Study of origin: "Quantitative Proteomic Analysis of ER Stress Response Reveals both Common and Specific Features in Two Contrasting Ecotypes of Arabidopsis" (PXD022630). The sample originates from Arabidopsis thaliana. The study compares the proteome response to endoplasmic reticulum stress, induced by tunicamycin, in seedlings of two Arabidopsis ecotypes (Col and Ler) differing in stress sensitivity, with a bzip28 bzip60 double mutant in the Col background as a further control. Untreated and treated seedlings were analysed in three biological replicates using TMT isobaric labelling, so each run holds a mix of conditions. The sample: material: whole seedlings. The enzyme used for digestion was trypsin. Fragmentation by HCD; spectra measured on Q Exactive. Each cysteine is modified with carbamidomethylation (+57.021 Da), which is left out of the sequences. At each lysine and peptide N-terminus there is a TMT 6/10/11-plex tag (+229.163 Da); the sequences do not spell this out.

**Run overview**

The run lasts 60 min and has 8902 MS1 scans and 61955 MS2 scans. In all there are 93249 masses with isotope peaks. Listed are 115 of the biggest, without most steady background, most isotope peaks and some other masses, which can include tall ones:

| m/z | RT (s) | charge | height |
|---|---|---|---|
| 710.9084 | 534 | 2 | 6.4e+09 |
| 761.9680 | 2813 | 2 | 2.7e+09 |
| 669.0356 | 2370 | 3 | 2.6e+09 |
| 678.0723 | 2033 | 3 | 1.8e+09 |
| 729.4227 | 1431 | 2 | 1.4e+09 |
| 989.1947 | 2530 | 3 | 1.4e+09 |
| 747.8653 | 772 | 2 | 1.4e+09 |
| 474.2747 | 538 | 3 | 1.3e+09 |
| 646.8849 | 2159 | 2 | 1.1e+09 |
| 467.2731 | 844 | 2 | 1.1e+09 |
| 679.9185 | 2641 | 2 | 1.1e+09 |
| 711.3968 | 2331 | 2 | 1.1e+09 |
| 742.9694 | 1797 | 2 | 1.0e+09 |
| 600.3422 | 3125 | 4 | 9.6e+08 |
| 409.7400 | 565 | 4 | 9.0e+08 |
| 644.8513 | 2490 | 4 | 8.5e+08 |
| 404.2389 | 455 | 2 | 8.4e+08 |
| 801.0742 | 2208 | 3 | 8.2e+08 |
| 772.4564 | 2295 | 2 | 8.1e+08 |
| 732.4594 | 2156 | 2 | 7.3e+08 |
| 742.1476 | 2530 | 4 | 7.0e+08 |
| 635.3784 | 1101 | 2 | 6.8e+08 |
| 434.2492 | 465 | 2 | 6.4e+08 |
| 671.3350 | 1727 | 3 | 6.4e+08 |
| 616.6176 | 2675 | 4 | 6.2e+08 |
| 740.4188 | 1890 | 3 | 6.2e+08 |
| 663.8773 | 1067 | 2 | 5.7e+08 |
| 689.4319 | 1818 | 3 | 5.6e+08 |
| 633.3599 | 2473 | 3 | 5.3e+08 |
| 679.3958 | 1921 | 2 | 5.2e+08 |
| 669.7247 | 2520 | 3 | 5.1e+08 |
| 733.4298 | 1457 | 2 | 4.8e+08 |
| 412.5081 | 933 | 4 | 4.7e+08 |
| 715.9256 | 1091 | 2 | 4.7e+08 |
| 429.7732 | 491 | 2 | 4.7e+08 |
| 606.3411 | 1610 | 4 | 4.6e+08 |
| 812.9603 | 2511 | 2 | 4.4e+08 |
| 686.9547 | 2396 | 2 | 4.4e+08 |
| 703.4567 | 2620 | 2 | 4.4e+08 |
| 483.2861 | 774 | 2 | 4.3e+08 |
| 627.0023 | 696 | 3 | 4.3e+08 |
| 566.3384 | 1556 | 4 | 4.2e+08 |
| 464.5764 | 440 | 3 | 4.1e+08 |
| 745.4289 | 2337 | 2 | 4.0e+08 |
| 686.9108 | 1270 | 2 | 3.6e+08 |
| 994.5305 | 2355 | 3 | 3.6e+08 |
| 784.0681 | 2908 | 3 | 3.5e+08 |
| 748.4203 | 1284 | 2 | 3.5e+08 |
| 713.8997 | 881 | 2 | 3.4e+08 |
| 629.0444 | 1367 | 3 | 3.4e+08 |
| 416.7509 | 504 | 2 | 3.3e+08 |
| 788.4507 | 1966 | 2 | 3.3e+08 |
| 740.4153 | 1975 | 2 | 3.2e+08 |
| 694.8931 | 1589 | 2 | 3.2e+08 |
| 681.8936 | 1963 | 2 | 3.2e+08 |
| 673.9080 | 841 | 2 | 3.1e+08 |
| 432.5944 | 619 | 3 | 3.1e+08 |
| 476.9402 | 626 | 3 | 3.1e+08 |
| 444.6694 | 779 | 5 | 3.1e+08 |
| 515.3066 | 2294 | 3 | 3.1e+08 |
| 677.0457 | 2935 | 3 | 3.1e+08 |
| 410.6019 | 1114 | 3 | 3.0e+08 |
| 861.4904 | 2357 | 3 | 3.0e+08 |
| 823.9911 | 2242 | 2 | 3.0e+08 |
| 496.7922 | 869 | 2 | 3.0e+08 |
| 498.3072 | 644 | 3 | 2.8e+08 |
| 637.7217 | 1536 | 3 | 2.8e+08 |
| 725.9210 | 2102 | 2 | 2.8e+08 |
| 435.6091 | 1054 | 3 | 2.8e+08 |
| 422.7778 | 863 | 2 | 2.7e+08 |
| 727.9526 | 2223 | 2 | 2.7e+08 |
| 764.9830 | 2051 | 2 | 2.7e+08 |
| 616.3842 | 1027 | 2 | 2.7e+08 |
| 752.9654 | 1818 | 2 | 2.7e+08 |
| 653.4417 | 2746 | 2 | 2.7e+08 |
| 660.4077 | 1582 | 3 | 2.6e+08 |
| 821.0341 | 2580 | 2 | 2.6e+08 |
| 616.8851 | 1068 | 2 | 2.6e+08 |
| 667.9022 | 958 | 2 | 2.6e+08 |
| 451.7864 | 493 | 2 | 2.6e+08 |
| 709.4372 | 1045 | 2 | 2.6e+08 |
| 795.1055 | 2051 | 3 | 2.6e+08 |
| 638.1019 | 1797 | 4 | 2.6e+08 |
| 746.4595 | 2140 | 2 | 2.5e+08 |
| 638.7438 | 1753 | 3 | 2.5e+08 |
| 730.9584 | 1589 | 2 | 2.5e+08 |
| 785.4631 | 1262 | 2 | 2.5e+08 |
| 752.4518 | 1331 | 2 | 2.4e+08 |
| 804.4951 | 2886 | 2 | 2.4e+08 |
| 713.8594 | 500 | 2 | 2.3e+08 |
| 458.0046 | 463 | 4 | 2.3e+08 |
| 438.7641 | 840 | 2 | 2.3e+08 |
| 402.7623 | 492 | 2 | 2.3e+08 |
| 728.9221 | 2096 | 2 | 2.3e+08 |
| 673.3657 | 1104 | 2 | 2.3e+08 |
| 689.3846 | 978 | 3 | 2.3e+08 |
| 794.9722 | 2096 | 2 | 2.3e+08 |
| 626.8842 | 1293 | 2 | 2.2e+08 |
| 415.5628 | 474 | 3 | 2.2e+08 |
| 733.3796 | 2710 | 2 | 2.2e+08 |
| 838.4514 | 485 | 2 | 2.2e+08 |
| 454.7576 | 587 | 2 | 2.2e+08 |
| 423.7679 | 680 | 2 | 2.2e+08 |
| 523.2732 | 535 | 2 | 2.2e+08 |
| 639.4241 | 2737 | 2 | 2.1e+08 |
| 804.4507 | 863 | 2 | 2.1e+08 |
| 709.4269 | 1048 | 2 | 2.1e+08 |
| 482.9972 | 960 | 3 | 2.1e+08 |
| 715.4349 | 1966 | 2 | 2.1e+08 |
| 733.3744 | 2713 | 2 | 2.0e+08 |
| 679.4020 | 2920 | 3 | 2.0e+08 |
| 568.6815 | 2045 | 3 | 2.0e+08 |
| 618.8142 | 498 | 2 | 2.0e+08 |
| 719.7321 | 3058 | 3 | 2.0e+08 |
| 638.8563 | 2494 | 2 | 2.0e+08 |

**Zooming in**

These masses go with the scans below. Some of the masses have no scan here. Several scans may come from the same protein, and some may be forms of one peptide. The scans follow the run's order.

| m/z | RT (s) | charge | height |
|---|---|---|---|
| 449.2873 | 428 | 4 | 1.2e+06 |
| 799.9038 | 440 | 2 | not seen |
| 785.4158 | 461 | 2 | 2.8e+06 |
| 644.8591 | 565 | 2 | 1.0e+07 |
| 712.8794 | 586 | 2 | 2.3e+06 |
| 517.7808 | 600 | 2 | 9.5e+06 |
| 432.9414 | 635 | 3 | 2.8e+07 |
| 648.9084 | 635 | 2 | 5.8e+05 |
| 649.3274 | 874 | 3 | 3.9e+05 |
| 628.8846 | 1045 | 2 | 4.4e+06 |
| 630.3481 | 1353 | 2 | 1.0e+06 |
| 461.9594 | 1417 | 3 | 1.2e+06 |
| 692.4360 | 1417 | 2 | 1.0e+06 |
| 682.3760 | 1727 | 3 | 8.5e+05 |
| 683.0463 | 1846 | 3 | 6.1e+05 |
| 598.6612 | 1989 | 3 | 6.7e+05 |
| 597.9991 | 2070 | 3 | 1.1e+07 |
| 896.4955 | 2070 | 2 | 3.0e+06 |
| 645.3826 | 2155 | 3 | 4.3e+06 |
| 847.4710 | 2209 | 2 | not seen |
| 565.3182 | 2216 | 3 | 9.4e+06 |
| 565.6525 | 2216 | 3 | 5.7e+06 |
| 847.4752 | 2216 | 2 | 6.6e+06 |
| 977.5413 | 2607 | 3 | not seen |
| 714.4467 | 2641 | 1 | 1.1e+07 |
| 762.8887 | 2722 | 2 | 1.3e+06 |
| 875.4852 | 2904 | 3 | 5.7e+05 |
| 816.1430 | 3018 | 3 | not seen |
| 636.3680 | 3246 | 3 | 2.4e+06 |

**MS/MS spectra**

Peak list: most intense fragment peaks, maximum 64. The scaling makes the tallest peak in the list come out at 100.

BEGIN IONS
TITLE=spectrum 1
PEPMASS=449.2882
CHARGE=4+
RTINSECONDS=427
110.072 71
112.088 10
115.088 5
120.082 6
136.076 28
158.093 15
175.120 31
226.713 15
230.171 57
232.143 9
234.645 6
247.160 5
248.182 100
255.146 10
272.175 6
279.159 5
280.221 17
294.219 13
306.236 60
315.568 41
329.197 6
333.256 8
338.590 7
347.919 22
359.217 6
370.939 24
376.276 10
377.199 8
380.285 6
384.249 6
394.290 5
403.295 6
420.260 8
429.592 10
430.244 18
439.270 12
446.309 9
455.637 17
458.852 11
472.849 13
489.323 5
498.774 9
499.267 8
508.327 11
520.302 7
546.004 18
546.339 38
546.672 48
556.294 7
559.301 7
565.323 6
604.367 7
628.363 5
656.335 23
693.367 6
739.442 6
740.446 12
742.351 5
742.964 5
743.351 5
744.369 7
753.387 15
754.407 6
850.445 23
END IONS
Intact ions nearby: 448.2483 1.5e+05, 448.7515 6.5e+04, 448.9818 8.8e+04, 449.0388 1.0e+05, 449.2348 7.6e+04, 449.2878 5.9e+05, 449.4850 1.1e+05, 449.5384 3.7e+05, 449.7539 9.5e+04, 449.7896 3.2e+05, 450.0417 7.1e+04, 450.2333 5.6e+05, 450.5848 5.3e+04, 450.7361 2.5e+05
Peak labels:
  112.088 immonium R-NH3
  158.093 y1-NH3
  175.120 y1
  230.171 intact tag
  255.146 y2-NH3
  272.175 y2
  294.219 b1²⁺
  315.568 b2³⁺
  329.197 y3
  347.919 b3³⁺
  377.199 y7²⁺
  430.244 y4
  455.637 b6³⁺
  472.849 b2²⁺
  489.323 b7³⁺
  508.327 b8³⁺
  604.367 y9²⁺
  656.335 y6
  753.387 y7
  850.445 y8
Suggested sequence: KKPPPETGPR
Confidence in the match: 99%
Source protein: Vesicle-associated protein 4-1 (PVA41, Q1ECE0)

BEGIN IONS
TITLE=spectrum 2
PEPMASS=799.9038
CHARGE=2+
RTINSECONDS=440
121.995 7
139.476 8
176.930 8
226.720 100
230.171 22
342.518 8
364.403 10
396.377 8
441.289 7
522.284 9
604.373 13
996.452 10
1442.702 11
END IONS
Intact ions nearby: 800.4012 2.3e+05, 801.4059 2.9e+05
Peak labels: nothing assigned
Suggested sequence: not identified

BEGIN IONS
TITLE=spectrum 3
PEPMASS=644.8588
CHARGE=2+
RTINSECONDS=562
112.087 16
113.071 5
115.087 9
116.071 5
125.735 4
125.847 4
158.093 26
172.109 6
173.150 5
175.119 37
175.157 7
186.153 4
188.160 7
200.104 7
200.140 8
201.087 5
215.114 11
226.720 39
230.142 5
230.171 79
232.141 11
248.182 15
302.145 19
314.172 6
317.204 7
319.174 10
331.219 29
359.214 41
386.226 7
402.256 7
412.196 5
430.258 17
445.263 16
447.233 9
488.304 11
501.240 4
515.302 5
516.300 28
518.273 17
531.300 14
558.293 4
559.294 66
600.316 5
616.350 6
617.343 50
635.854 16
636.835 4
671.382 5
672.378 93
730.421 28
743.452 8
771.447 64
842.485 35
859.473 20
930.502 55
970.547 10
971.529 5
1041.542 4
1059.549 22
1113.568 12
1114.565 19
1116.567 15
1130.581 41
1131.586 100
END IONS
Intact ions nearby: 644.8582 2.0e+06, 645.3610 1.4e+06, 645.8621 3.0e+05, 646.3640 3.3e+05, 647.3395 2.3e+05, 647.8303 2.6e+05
Peak labels:
  112.087 immonium R-NH3
  158.093 y1-NH3
  172.109 internal-AQ-CO
  175.119 y1
  200.104 internal-AQ
  201.087 internal-AE
  215.114 y2-NH3
  230.171 intact tag
  232.141 y2
  302.145 y3-NH3
  314.172 internal-AEI
  319.174 y3
  331.219 a1
  359.214 b1
  402.256 a2
  447.233 y4
  501.240 y5-NH3
  518.273 y5
  531.300 a3
  559.294 b3
  600.316 y6-NH3
  617.343 y6
  635.854 precursor-H2O²⁺
  672.378 b4
  730.421 y7
  743.452 a5
  771.447 b5
  842.485 b6
  859.473 y8
  930.502 y9
  970.547 b7
Suggested sequence: EAEIVAQSGR
Confidence in the match: 90%
Source protein: Protein translocase subunit SECA1, chloroplastic (SECA1, Q9SYI0)

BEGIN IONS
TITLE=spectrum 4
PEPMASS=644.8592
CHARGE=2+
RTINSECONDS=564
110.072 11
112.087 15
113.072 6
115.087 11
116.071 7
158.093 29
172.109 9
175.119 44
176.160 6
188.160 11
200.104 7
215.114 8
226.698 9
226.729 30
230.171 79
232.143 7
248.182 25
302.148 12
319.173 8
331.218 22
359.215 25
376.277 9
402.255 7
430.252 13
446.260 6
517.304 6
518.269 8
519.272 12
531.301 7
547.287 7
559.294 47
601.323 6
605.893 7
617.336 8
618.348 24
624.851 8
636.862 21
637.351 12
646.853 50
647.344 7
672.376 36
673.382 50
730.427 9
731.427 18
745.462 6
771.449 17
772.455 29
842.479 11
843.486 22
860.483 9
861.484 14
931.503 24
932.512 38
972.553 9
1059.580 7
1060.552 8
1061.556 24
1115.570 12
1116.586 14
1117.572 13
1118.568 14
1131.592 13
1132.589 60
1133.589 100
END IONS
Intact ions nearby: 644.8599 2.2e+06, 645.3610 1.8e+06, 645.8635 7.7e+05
Same precursor as scan 3 and at about the same time. Recurring here: scan 3's b5, b6, y1, y2, y3, y5, y6 and y7.
Peak labels:
  112.087 immonium R-NH3
  158.093 y1-NH3
  175.119 y1
  215.114 y2-NH3
  230.171 intact tag
  232.143 y2
  302.148 y3-NH3
  319.173 y3
  331.218 a1
  359.215 b1
  402.255 a2
  430.252 b2
  518.269 y5
  531.301 a3
  559.294 b3
  617.336 y6
  672.376 b4
  730.427 y7
  771.449 b5
  842.479 b6
Suggested sequence: EAEIVAQSGR
Confidence in the match: 90%
Source protein: Protein translocase subunit SECA1, chloroplastic (SECA1, Q9SYI0)

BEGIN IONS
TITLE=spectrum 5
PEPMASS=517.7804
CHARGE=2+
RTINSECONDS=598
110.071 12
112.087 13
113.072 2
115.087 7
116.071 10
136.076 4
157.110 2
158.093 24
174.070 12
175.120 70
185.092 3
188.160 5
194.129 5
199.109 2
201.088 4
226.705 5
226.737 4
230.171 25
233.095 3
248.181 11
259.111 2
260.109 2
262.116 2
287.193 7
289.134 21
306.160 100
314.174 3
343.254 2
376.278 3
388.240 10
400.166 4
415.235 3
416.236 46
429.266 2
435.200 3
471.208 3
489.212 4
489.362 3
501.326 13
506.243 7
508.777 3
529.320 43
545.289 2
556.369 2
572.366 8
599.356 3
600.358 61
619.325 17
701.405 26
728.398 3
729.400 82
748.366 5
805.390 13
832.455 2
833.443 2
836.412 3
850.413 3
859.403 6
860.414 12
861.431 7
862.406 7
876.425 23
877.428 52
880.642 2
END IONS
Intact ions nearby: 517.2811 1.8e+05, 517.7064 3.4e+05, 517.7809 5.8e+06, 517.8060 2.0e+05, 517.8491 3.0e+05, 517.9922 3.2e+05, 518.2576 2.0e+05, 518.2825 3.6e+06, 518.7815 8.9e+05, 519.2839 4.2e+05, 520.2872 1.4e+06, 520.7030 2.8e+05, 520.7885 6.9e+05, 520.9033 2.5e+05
Peak labels:
  112.087 immonium R-NH3
  157.110 y1-H2O
  158.093 y1-NH3
  175.120 y1
  201.088 internal-AE
  230.171 intact tag
  287.193 b1
  289.134 y2-NH3
  306.160 y2
  314.174 internal-EIA
  388.240 a2
  416.236 b2
  435.200 y3
  489.212 y4-NH3
  501.326 a3
  506.243 y4
  508.777 precursor-H2O²⁺
  529.320 b3
  572.366 a4
  600.358 b4
  619.325 y5
  701.405 a5
  729.400 b5
  748.366 y6
Suggested sequence: GEIAEMR
Confidence in the match: 90%
Source protein: Protein translocase subunit SECA1, chloroplastic (SECA1, Q9SYI0)

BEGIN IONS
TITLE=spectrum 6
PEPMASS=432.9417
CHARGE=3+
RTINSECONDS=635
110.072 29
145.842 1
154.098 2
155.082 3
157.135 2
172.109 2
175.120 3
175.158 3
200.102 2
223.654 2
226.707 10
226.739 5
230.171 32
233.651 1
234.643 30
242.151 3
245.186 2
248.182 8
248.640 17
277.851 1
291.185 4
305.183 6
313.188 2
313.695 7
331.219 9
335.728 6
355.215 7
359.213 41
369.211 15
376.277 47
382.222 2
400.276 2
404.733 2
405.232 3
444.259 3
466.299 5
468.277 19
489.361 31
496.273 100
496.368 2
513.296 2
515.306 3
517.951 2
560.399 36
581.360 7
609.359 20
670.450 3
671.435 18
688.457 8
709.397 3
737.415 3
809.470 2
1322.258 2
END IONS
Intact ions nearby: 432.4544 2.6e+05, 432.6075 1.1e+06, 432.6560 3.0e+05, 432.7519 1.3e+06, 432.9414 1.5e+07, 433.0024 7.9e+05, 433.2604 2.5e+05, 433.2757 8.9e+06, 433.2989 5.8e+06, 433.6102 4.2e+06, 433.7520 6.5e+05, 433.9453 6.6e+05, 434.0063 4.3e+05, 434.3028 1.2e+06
Peak labels:
  110.072 immonium H
  172.109 internal-QA-CO
  200.102 internal-QA
  230.171 intact tag
  242.151 internal-LQ
  245.186 y2²⁺
  248.640 b2²⁺
  305.183 b3²⁺
  313.188 internal-LQA
  331.219 a1
  359.213 b1
  369.211 b4²⁺
  376.277 y1
  404.733 b5²⁺
  468.277 a2
  489.361 y2
  496.273 b2
  560.399 y3
  581.360 a3
  609.359 b3
  670.450 y4-H2O
  671.435 y4-NH3
  688.457 y4
  737.415 b4
Suggested sequence: EHLQALK
Confidence in the match: 99%
Source protein: Protein translocase subunit SECA1, chloroplastic (SECA1, Q9SYI0) (or a close relative)

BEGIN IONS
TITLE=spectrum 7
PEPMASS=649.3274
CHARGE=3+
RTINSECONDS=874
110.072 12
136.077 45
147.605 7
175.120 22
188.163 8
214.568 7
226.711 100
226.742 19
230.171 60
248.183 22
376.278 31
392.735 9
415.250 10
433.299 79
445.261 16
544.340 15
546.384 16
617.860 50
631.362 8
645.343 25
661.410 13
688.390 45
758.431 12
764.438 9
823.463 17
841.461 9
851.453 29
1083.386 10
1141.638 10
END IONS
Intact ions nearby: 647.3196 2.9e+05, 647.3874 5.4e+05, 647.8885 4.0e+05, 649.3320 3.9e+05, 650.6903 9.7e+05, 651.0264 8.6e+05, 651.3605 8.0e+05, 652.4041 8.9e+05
Peak labels:
  136.077 immonium Y
  230.171 intact tag
  376.278 y1
  433.299 y2
  445.261 b2
  544.340 b3
  546.384 y3
  631.362 b4
  661.410 y4
  688.390 b5
  758.431 y5-H2O
  823.463 a6
  851.453 b6
Suggested sequence: SQVSGYM[+15.9949]GDDDLGK
Confidence in the match: 99%
Source protein: Malate dehydrogenase 2, mitochondrial (At3g15020, Q9LKA3)

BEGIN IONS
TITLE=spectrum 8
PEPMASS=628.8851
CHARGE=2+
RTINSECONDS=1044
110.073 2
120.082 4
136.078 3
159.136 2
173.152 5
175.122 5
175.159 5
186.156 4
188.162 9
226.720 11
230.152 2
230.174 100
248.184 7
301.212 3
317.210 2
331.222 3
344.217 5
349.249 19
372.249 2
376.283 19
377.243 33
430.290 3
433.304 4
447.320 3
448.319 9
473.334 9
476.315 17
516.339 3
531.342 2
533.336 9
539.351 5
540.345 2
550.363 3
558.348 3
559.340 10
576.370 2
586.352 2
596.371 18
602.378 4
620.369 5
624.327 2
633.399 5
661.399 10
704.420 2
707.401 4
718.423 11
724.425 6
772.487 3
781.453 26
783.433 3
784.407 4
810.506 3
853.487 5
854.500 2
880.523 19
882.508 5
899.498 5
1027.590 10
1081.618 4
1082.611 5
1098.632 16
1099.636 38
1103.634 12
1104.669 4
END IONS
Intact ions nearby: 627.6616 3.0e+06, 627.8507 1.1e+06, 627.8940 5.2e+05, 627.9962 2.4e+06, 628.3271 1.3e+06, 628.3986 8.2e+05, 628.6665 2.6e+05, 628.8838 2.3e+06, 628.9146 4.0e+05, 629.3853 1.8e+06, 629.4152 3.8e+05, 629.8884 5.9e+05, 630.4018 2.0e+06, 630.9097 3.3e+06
Peak labels:
  120.082 immonium F
  136.078 immonium Y
  230.174 intact tag
  349.249 a1
  376.283 y1
  377.243 b1
  448.319 a2
  476.315 b2
  533.336 b3
  539.351 y2
  596.371 y3
  620.369 precursor-NH3²⁺
  633.399 a4
  661.399 b4
  707.401 y4-NH3
  718.423 b5
  724.425 y4
  781.453 y5
  880.523 y6
Suggested sequence: FVGQGYK
Confidence in the match: 99%
Source protein: GPI inositol-deacylase (At5g17670, A0A5S9Y515)

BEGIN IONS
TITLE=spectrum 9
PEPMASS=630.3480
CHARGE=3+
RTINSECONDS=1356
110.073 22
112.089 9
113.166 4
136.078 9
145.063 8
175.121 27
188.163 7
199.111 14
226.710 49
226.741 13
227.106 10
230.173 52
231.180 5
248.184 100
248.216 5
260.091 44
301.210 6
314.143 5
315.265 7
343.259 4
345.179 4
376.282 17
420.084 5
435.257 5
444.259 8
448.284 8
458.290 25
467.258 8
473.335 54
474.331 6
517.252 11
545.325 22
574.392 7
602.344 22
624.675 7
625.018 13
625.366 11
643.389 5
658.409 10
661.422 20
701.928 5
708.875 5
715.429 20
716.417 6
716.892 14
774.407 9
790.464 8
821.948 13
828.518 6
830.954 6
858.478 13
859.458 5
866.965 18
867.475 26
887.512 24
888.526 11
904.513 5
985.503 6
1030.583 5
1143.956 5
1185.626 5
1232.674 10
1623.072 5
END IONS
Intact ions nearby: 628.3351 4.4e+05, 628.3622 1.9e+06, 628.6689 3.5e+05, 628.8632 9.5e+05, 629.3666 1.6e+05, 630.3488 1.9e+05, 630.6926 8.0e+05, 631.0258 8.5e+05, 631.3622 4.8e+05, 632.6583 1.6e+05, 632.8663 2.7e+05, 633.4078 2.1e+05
Peak labels: nothing assigned
Suggested sequence: unassigned

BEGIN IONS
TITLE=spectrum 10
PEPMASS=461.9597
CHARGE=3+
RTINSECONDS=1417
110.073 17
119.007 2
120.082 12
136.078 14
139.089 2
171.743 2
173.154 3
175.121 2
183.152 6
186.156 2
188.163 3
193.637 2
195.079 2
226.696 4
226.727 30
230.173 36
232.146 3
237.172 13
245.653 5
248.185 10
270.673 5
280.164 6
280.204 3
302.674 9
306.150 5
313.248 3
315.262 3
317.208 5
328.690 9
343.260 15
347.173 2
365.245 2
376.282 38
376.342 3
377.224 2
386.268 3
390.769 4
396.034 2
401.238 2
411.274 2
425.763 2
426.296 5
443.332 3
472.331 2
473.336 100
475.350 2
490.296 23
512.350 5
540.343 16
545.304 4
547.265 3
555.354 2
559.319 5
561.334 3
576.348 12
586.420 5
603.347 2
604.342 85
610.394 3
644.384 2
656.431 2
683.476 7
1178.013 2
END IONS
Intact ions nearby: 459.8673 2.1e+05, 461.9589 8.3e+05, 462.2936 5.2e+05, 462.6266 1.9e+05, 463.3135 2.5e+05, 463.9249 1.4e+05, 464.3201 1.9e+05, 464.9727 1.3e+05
Peak labels:
  230.173 intact tag
  237.172 y2²⁺
  315.262 a1
  343.260 b1
  376.282 y1
  390.769 y5²⁺
  426.296 b2-CH4SO
  473.336 y2
  490.296 b2
  540.343 b3-CH4SO
  576.348 a3
  586.420 y3
  604.342 b3
  683.476 y4
Suggested sequence: LM[+15.9949]NPPLPK
Confidence in the match: 99%
Source protein: F1K23.12 (Q9SHQ0)

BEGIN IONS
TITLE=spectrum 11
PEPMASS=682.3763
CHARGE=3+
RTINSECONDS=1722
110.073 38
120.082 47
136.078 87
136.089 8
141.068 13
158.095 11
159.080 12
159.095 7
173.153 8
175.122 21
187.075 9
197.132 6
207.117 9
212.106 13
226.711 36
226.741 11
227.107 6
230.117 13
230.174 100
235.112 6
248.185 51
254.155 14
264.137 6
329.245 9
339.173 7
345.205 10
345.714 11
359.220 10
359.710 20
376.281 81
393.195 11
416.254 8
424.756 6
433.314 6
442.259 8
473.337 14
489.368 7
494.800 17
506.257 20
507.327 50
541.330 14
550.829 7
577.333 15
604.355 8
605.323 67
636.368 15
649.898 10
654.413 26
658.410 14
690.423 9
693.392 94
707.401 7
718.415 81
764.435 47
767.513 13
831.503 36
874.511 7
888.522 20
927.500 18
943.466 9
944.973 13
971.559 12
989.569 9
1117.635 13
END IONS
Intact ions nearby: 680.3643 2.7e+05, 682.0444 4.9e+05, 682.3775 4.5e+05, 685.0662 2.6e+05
Peak labels:
  136.078 immonium Y
  141.068 internal-GT-H2O
  159.080 internal-GT
  187.075 internal-GE
  207.117 internal-YA-CO
  212.106 internal-TQ-H2O
  230.117 internal-TQ
  230.174 intact tag
  235.112 internal-YA
  359.220 b1
  376.281 y1
  442.259 b2-CH4SO
  506.257 b2
  507.327 y2
  541.330 b3-CH4SO
  577.333 a3
  605.323 b3
  636.368 y3
  654.413 b4-CH4SO
  690.423 a4
  693.392 y4
  718.415 b4
  764.435 y5
  831.503 b5
  888.522 b6
  927.500 y6
  971.559 b7-H2O
  989.569 b7
  1117.635 b8
Suggested sequence: EM[+15.9949]VILGTQYAGEMK isolated at M+1
Confidence in the match: 99%
Source protein: Phosphoenolpyruvate carboxykinase (ATP) 1 (PCK1, Q9T074) (or a close relative)

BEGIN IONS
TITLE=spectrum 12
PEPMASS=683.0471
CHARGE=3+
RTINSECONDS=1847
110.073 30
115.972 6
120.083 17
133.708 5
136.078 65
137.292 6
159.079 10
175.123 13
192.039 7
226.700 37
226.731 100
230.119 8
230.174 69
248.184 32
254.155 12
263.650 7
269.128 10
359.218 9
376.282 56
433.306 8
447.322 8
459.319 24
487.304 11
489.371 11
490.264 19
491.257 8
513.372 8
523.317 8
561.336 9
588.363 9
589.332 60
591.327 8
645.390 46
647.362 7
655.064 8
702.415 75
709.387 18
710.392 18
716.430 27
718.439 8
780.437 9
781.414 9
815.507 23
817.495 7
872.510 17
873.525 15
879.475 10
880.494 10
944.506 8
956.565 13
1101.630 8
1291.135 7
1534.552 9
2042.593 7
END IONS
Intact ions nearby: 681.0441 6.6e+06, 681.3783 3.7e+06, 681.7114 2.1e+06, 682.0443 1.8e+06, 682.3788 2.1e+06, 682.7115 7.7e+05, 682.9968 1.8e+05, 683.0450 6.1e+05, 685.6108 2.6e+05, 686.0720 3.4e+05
Peak labels:
  136.078 immonium Y
  230.174 intact tag
  359.218 b1
  376.282 y1
  459.319 y2-CH4SO
  490.264 b2
  523.317 y2
  561.336 a3
  588.363 y3-CH4SO
  589.332 b3
  645.390 y4-CH4SO
  702.415 b4
  709.387 y4
  710.392 y4 M+1
  716.430 y5-CH4SO
  780.437 y5
  815.507 b5
  872.510 b6
  873.525 b6 M+1
  1101.630 b8
Suggested sequence: EMVILGTQYAGEM[+15.9949]K isolated at M+3
Confidence in the match: 99%
Source protein: Phosphoenolpyruvate carboxykinase (ATP) 1 (PCK1, Q9T074) (or a close relative)

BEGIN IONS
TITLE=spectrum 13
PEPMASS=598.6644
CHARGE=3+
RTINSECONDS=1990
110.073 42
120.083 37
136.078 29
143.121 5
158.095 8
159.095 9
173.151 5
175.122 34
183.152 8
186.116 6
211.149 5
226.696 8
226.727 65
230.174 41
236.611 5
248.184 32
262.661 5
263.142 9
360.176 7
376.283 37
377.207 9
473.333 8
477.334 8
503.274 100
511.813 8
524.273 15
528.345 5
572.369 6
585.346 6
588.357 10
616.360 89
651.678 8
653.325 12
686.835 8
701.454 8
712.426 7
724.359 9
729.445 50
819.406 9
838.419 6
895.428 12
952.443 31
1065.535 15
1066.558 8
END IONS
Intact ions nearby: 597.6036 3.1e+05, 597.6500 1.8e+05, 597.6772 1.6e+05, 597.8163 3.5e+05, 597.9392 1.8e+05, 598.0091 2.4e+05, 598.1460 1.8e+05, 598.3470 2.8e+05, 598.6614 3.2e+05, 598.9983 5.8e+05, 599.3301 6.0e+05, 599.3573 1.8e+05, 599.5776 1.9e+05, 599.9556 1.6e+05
Peak labels:
  120.083 immonium F
  158.095 y1-NH3
  175.122 y1
  230.174 intact tag
  360.176 y3-NH3
  377.207 y3
  503.274 b3
  524.273 y4
  588.357 a4
  616.360 b4
  653.325 y5
  701.454 a5
  724.359 y6
  729.445 b5
  838.419 y7
  895.428 y8
  952.443 y9
  1065.535 y10
Suggested sequence: GTDIILGGNAEFMAR
Confidence in the match: 99%
Source protein: Protein translocase subunit SECA1, chloroplastic (SECA1, Q9SYI0)

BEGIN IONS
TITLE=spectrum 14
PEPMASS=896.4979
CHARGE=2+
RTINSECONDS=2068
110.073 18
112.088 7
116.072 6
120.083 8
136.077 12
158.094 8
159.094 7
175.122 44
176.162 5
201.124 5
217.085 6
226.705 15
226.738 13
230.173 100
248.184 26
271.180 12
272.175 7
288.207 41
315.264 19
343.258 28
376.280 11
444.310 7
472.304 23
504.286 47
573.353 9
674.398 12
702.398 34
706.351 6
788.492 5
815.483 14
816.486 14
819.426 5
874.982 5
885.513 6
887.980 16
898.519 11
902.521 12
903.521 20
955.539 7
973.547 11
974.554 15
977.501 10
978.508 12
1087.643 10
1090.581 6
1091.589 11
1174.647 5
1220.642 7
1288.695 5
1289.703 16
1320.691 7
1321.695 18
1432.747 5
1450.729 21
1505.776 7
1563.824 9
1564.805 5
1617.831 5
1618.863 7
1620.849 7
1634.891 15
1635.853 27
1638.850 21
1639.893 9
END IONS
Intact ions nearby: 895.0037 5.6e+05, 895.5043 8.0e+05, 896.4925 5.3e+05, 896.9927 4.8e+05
Peak labels:
  112.088 immonium R-NH3
  158.094 y1-NH3
  175.122 y1
  201.124 internal-IS
  217.085 internal-SE
  230.173 intact tag
  271.180 y2-NH3
  288.207 y2
  315.264 a1
  343.258 b1
  444.310 a2
  472.304 b2
  504.286 y4
  573.353 b3
  674.398 a4
  702.398 b4
  706.351 y6
  815.483 b5
  816.486 b5 M+1
  819.426 y7
  887.980 precursor-NH3²⁺
  902.521 b6
  955.539 b7-H2O
  973.547 b7
  977.501 y9
  1090.581 y10
  1288.695 b10
  1320.691 y12
Suggested sequence: LETEISALSDSELR
Confidence in the match: 99%
Source protein: Protein translocase subunit SECA1, chloroplastic (SECA1, Q9SYI0)

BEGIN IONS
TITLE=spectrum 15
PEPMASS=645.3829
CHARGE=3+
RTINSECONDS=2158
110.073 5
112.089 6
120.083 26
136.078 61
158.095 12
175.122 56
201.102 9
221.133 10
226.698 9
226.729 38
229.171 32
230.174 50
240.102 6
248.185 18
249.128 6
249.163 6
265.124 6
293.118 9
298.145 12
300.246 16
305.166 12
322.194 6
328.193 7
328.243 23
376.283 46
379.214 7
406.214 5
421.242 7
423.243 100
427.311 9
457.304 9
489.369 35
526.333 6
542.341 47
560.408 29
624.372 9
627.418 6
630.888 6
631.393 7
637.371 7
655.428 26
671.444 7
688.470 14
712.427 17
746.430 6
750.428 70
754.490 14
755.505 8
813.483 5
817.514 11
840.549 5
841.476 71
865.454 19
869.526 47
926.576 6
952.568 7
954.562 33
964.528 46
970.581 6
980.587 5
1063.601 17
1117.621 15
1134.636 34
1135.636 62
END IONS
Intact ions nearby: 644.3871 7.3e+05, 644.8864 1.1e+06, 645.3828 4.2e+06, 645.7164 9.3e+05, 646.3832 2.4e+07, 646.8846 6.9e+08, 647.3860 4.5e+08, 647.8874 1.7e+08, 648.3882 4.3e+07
Peak labels:
  136.078 immonium Y
  230.174 intact tag
  298.145 internal-PAE
  376.283 y1
  457.304 b2
  489.369 y2
  526.333 b3-H2O
  560.408 y3
  624.372 b4-NH3
  671.444 y4-NH3
  688.470 y4
  712.427 b5
  813.483 a6
  817.514 y5
  841.476 b6
  926.576 a7
  954.562 b7
  980.587 y6
  1117.621 b8
Suggested sequence: NLSPAELYEQAIK
Confidence in the match: 99%
Source protein: Phosphoenolpyruvate carboxykinase (ATP) 1 (PCK1, Q9T074) (or a close relative)

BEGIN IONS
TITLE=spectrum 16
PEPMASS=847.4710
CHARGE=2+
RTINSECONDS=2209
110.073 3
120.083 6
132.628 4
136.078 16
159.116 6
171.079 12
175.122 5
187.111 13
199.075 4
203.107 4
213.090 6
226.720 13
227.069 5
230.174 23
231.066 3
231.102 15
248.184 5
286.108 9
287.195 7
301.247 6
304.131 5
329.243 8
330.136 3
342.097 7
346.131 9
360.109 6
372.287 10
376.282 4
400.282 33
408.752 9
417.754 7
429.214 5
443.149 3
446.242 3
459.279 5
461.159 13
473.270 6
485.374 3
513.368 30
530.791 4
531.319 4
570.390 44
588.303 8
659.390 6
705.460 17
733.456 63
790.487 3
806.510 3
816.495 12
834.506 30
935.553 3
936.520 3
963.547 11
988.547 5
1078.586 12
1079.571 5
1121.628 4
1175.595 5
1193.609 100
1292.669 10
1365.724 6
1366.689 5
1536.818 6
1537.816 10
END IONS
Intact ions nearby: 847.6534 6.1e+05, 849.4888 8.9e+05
Peak labels:
  120.083 immonium F
  175.122 y1
  230.174 intact tag
  301.247 a1
  329.243 b1
  372.287 a2
  400.282 b2
  429.214 y4-NH3
  446.242 y4
  531.319 b3
  659.390 b4
  988.547 b7
Suggested sequence: VAMQVTELFPSSR
Confidence in the match: 90%
Source protein: Zeta-carotene desaturase, chloroplastic/chromoplastic (ZDS1, Q38893)

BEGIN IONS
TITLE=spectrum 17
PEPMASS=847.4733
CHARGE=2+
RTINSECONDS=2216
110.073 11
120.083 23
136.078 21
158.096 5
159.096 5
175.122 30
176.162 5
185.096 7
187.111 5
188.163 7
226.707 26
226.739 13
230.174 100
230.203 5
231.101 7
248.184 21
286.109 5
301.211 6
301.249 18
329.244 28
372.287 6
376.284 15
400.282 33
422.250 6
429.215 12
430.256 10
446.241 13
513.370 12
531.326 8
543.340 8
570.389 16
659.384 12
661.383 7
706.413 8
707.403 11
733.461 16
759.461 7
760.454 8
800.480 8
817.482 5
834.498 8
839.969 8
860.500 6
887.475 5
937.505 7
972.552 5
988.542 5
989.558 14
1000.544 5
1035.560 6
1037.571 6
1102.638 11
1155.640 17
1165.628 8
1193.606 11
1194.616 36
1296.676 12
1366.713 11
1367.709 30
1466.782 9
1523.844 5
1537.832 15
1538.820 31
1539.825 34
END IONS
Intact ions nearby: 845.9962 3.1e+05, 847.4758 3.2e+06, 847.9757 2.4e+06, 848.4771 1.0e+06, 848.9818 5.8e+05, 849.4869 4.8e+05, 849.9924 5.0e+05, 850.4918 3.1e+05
The same precursor as scan 16 and at about the same time. Shared peaks include that scan's b1, b2, b3, b4, b7, y1 and y4.
Peak labels:
  120.083 immonium F
  158.096 y1-NH3
  175.122 y1
  230.174 intact tag
  301.249 a1
  329.244 b1
  372.287 a2
  400.282 b2
  429.215 y4-NH3
  446.241 y4
  531.326 b3
  659.384 b4
  988.542 b7
  1035.560 y9
Suggested sequence: VAMQVTELFPSSR
Confidence in the match: 99%
Source protein: Zeta-carotene desaturase, chloroplastic/chromoplastic (ZDS1, Q38893)

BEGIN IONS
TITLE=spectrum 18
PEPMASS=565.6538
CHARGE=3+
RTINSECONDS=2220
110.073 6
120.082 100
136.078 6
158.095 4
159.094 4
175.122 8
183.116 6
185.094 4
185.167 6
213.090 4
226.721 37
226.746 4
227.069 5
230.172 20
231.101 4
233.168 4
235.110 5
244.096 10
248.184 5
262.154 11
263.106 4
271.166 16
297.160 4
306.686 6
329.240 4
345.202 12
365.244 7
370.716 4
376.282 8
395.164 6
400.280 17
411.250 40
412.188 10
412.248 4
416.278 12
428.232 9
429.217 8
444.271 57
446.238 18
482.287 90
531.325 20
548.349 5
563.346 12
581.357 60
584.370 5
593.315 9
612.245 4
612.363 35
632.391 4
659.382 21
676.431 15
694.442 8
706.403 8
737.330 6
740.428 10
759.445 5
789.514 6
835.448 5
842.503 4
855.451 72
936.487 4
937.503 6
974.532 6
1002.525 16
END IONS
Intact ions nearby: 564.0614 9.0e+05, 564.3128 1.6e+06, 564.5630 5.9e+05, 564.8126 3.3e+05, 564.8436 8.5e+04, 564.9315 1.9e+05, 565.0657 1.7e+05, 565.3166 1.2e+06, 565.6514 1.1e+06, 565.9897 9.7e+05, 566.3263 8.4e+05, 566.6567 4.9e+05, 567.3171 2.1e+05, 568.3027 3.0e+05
Peak labels:
  120.082 immonium F
  158.095 y1-NH3
  175.122 y1
  230.172 intact tag
  262.154 y2
  297.160 y5²⁺
  329.240 b1
  400.280 b2
  428.232 y4-H2O
  429.217 y4-NH3
  446.238 y4
  531.325 b3
  593.315 y5
  659.382 b4
  706.403 y6
  740.428 b5-H2O
  835.448 y7
  936.487 y8
  937.503 y8 M+1
Suggested sequence: VAMQVTELFPSSR isolated at M+1
Confidence in the match: 99%
Source protein: Zeta-carotene desaturase, chloroplastic/chromoplastic (ZDS1, Q38893)

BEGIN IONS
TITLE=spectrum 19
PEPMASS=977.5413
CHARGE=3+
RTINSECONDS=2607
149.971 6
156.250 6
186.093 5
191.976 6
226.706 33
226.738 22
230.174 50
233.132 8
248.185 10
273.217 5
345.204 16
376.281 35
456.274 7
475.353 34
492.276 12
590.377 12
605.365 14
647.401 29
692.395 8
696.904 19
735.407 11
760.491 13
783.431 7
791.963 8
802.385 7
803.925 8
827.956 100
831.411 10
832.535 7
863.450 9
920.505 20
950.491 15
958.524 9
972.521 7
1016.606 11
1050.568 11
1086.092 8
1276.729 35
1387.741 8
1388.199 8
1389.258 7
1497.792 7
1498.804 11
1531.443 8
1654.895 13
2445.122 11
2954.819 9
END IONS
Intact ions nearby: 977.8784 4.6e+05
Peak labels:
  186.093 internal-GQ
  230.174 intact tag
  345.204 b1
  376.281 y1
  475.353 y2
  492.276 b2
  590.377 y3
  605.365 b3
  647.401 y4
  692.395 b4
  696.904 b8²⁺
  735.407 internal-DKDF
  760.491 y5
  827.956 b10²⁺
  920.505 b6
  1016.606 y8
  1050.568 b14²⁺
  1086.092 b15²⁺
  1276.729 y10
  1654.895 b10
Suggested sequence: DFLSLDKDFDPYGQAIGDVK
Confidence in the match: 99%
Source protein: F1K23.12 (Q9SHQ0)

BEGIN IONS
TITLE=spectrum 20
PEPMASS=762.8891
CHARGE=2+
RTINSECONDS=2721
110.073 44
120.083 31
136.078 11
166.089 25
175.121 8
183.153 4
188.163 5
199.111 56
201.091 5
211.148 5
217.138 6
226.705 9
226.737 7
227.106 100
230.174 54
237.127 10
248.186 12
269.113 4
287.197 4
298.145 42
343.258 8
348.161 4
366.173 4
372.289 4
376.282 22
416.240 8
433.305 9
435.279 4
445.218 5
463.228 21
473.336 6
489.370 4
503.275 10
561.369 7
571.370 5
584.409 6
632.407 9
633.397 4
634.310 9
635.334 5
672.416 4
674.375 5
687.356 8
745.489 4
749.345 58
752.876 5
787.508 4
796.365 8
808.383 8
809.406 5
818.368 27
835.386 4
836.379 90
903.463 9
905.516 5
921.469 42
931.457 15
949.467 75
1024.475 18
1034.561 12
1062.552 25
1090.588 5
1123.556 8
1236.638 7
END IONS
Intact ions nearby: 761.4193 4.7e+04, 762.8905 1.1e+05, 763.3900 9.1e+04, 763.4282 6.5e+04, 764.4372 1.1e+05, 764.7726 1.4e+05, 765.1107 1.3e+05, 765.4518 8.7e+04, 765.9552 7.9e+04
Peak labels:
  120.083 immonium F
  166.089 y1
  183.153 internal-LP-CO
  199.111 internal-PE-CO
  201.091 internal-EA
  211.148 internal-LP
  227.106 internal-PE
  230.174 intact tag
  237.127 y2
  287.197 b1
  298.145 internal-PEA
  348.161 y3-H2O
  366.173 y3
  416.240 b2
  445.218 y4-H2O
  463.228 y4
  503.275 b3
  634.310 b4
  749.345 b5
  808.383 a6
  818.368 b6-H2O
  836.379 b6
  921.469 a7
  931.457 b7-H2O
  949.467 b7
  1034.561 a8
  1062.552 b8
Suggested sequence: GESMDSLLPEAF
Confidence in the match: 99%
Source protein: Protein translocase subunit SECA1, chloroplastic (SECA1, Q9SYI0)

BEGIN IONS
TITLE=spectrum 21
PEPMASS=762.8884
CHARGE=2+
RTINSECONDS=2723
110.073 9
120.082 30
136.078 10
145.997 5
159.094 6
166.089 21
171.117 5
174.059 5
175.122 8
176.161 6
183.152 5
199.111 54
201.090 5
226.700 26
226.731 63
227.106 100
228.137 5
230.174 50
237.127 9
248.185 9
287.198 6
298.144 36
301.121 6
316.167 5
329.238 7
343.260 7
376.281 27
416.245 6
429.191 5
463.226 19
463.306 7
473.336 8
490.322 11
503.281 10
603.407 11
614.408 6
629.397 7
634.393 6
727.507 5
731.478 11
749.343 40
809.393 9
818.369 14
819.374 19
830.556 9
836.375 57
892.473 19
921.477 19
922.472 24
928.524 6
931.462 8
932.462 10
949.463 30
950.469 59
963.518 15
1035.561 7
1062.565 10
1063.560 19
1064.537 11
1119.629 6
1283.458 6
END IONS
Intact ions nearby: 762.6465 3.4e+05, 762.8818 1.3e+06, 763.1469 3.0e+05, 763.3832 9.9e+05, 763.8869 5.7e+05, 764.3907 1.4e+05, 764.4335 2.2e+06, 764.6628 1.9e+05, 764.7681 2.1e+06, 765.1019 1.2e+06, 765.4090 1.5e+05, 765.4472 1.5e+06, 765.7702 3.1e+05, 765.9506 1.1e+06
The same precursor as scan 20 and at about the same time. Shared peaks include scan 20's b3, b5, b6, b7, b8, y1, y2 and y4.
Peak labels:
  120.082 immonium F
  166.089 y1
  230.174 intact tag
  237.127 y2
  287.198 b1
  298.144 internal-PEA
  416.245 b2
  463.226 y4
  503.281 b3
  749.343 b5
  818.369 b6-H2O
  836.375 b6
  921.477 a7
  931.462 b7-H2O
  949.463 b7
  1062.565 b8
Suggested sequence: GESMDSLLPEAF
Confidence in the match: 99%
Source protein: Protein translocase subunit SECA1, chloroplastic (SECA1, Q9SYI0)

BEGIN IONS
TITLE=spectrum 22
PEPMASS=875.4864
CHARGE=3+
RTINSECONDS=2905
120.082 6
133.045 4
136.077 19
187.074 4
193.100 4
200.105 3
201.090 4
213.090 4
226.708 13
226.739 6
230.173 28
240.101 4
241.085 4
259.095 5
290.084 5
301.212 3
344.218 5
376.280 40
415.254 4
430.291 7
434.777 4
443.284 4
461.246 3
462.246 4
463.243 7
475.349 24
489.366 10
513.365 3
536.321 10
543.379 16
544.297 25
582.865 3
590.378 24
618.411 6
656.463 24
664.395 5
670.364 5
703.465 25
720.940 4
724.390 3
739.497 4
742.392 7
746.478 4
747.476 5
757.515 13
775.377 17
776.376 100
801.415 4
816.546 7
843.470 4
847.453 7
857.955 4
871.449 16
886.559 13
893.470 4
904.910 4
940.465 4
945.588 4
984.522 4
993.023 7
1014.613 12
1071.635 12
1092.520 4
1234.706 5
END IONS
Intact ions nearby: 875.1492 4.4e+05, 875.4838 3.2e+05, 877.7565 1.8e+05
Peak labels:
  136.077 immonium Y
  230.173 intact tag
  376.280 y1
  430.291 b2
  475.349 y2
  543.379 b3
  590.378 y3
  656.463 b4
  703.465 y4
  739.497 b5-H2O
  757.515 b5
  816.546 y5
  886.559 b6
  945.588 y6
  1014.613 b7
  1071.635 b8
  1234.706 b9
Suggested sequence: TVLLTEQGYEDAEEILDVK isolated at M+1
Confidence in the match: 99%
Source protein: Protein translocase subunit SECA1, chloroplastic (SECA1, Q9SYI0)

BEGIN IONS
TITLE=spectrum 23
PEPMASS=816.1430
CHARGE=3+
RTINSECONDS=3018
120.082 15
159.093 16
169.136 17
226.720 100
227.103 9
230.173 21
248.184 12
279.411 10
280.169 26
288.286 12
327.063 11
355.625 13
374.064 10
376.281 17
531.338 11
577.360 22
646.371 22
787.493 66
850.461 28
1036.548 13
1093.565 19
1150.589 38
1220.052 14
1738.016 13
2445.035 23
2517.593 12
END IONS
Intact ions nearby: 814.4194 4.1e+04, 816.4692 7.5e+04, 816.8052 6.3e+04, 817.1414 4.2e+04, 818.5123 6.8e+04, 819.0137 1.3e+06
Peak labels:
  120.082 immonium F
  159.093 immonium W
  230.173 intact tag
  376.281 y1
  531.338 b3
  577.360 y3
  646.371 b4
  787.493 y5
  850.461 b6
  1036.548 b7
  1093.565 b8
  1150.589 b9
Suggested sequence: STIDFGWGGPVTVLPLSNK
Confidence in the match: 99%
Source protein: F1K23.12 (Q9SHQ0)

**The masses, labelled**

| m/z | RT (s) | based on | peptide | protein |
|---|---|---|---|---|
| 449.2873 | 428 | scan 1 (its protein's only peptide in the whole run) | KKPPPETGPR | PVA41 (rests on one peptide) |
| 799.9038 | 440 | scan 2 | unknown | - |
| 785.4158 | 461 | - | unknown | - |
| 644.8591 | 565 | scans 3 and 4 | EAEIVAQSGR | SECA1 |
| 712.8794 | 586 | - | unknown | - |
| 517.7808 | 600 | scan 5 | GEIAEMR | SECA1 |
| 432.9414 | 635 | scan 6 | EHLQALK | SECA1 (or a close relative) |
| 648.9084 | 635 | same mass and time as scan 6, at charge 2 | EHLQALK | SECA1 (or a close relative) |
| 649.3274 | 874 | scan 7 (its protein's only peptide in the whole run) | SQVSGYM[+15.9949]GDDDLGK | At3g15020 (rests on one peptide) |
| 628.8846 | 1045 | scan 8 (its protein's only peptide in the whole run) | FVGQGYK | GPI inositol-deacylase (A0A5S9Y515) (rests on one peptide) |
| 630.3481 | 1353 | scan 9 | unknown | - |
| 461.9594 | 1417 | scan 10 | LM[+15.9949]NPPLPK | F1K23.12 (Q9SHQ0) |
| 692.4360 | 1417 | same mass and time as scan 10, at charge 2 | LM[+15.9949]NPPLPK | F1K23.12 (Q9SHQ0) |
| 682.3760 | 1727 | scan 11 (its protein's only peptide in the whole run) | EM[+15.9949]VILGTQYAGEMK isolated at M+1 | PCK1 (or a close relative) (rests on one peptide) |
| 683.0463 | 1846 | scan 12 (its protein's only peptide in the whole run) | EMVILGTQYAGEM[+15.9949]K isolated at M+3 | PCK1 (or a close relative) (rests on one peptide) |
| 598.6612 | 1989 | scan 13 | GTDIILGGNAEFMAR | SECA1 |
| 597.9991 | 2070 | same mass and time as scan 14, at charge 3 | LETEISALSDSELR | SECA1 |
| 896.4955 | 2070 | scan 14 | LETEISALSDSELR | SECA1 |
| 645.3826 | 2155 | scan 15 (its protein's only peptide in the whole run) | NLSPAELYEQAIK | PCK1 (or a close relative) (rests on one peptide) |
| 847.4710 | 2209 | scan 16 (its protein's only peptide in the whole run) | VAMQVTELFPSSR | ZDS1 (rests on one peptide) |
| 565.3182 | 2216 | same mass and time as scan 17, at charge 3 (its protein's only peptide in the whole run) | VAMQVTELFPSSR | ZDS1 (rests on one peptide) |
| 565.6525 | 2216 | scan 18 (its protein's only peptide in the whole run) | VAMQVTELFPSSR isolated at M+1 | ZDS1 (rests on one peptide) |
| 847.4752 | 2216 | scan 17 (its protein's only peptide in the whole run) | VAMQVTELFPSSR | ZDS1 (rests on one peptide) |
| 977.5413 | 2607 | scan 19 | DFLSLDKDFDPYGQAIGDVK | F1K23.12 (Q9SHQ0) |
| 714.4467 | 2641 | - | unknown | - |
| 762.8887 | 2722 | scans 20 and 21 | GESMDSLLPEAF | SECA1 |
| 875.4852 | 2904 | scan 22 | TVLLTEQGYEDAEEILDVK isolated at M+1 | SECA1 |
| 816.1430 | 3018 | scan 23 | STIDFGWGGPVTVLPLSNK | F1K23.12 (Q9SHQ0) |
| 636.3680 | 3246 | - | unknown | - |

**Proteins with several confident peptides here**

- Scans 3, 4, 5, 6, 13, 14, 20, 21 and 22: 7 peptides of Protein translocase subunit SECA1, chloroplastic (SECA1, Q9SYI0). These scans cover residues 105-118, 131-142, 171-177, 334-352, 544-553, 567-581 and 926-932 of its 1022 residues. 1 of the peptides could also come from a close relative.
- Scans 10, 19 and 23: 3 peptides of F1K23.12 (Q9SHQ0). These scans cover residues 212-231, 294-301 and 377-395 of its 480 residues.
- Scans 11, 12 and 15: 2 peptides of Phosphoenolpyruvate carboxykinase (ATP) 1 (PCK1, Q9T074). These scans cover residues 154-166 and 320-333 of its 671 residues. Each could also come from a close relative.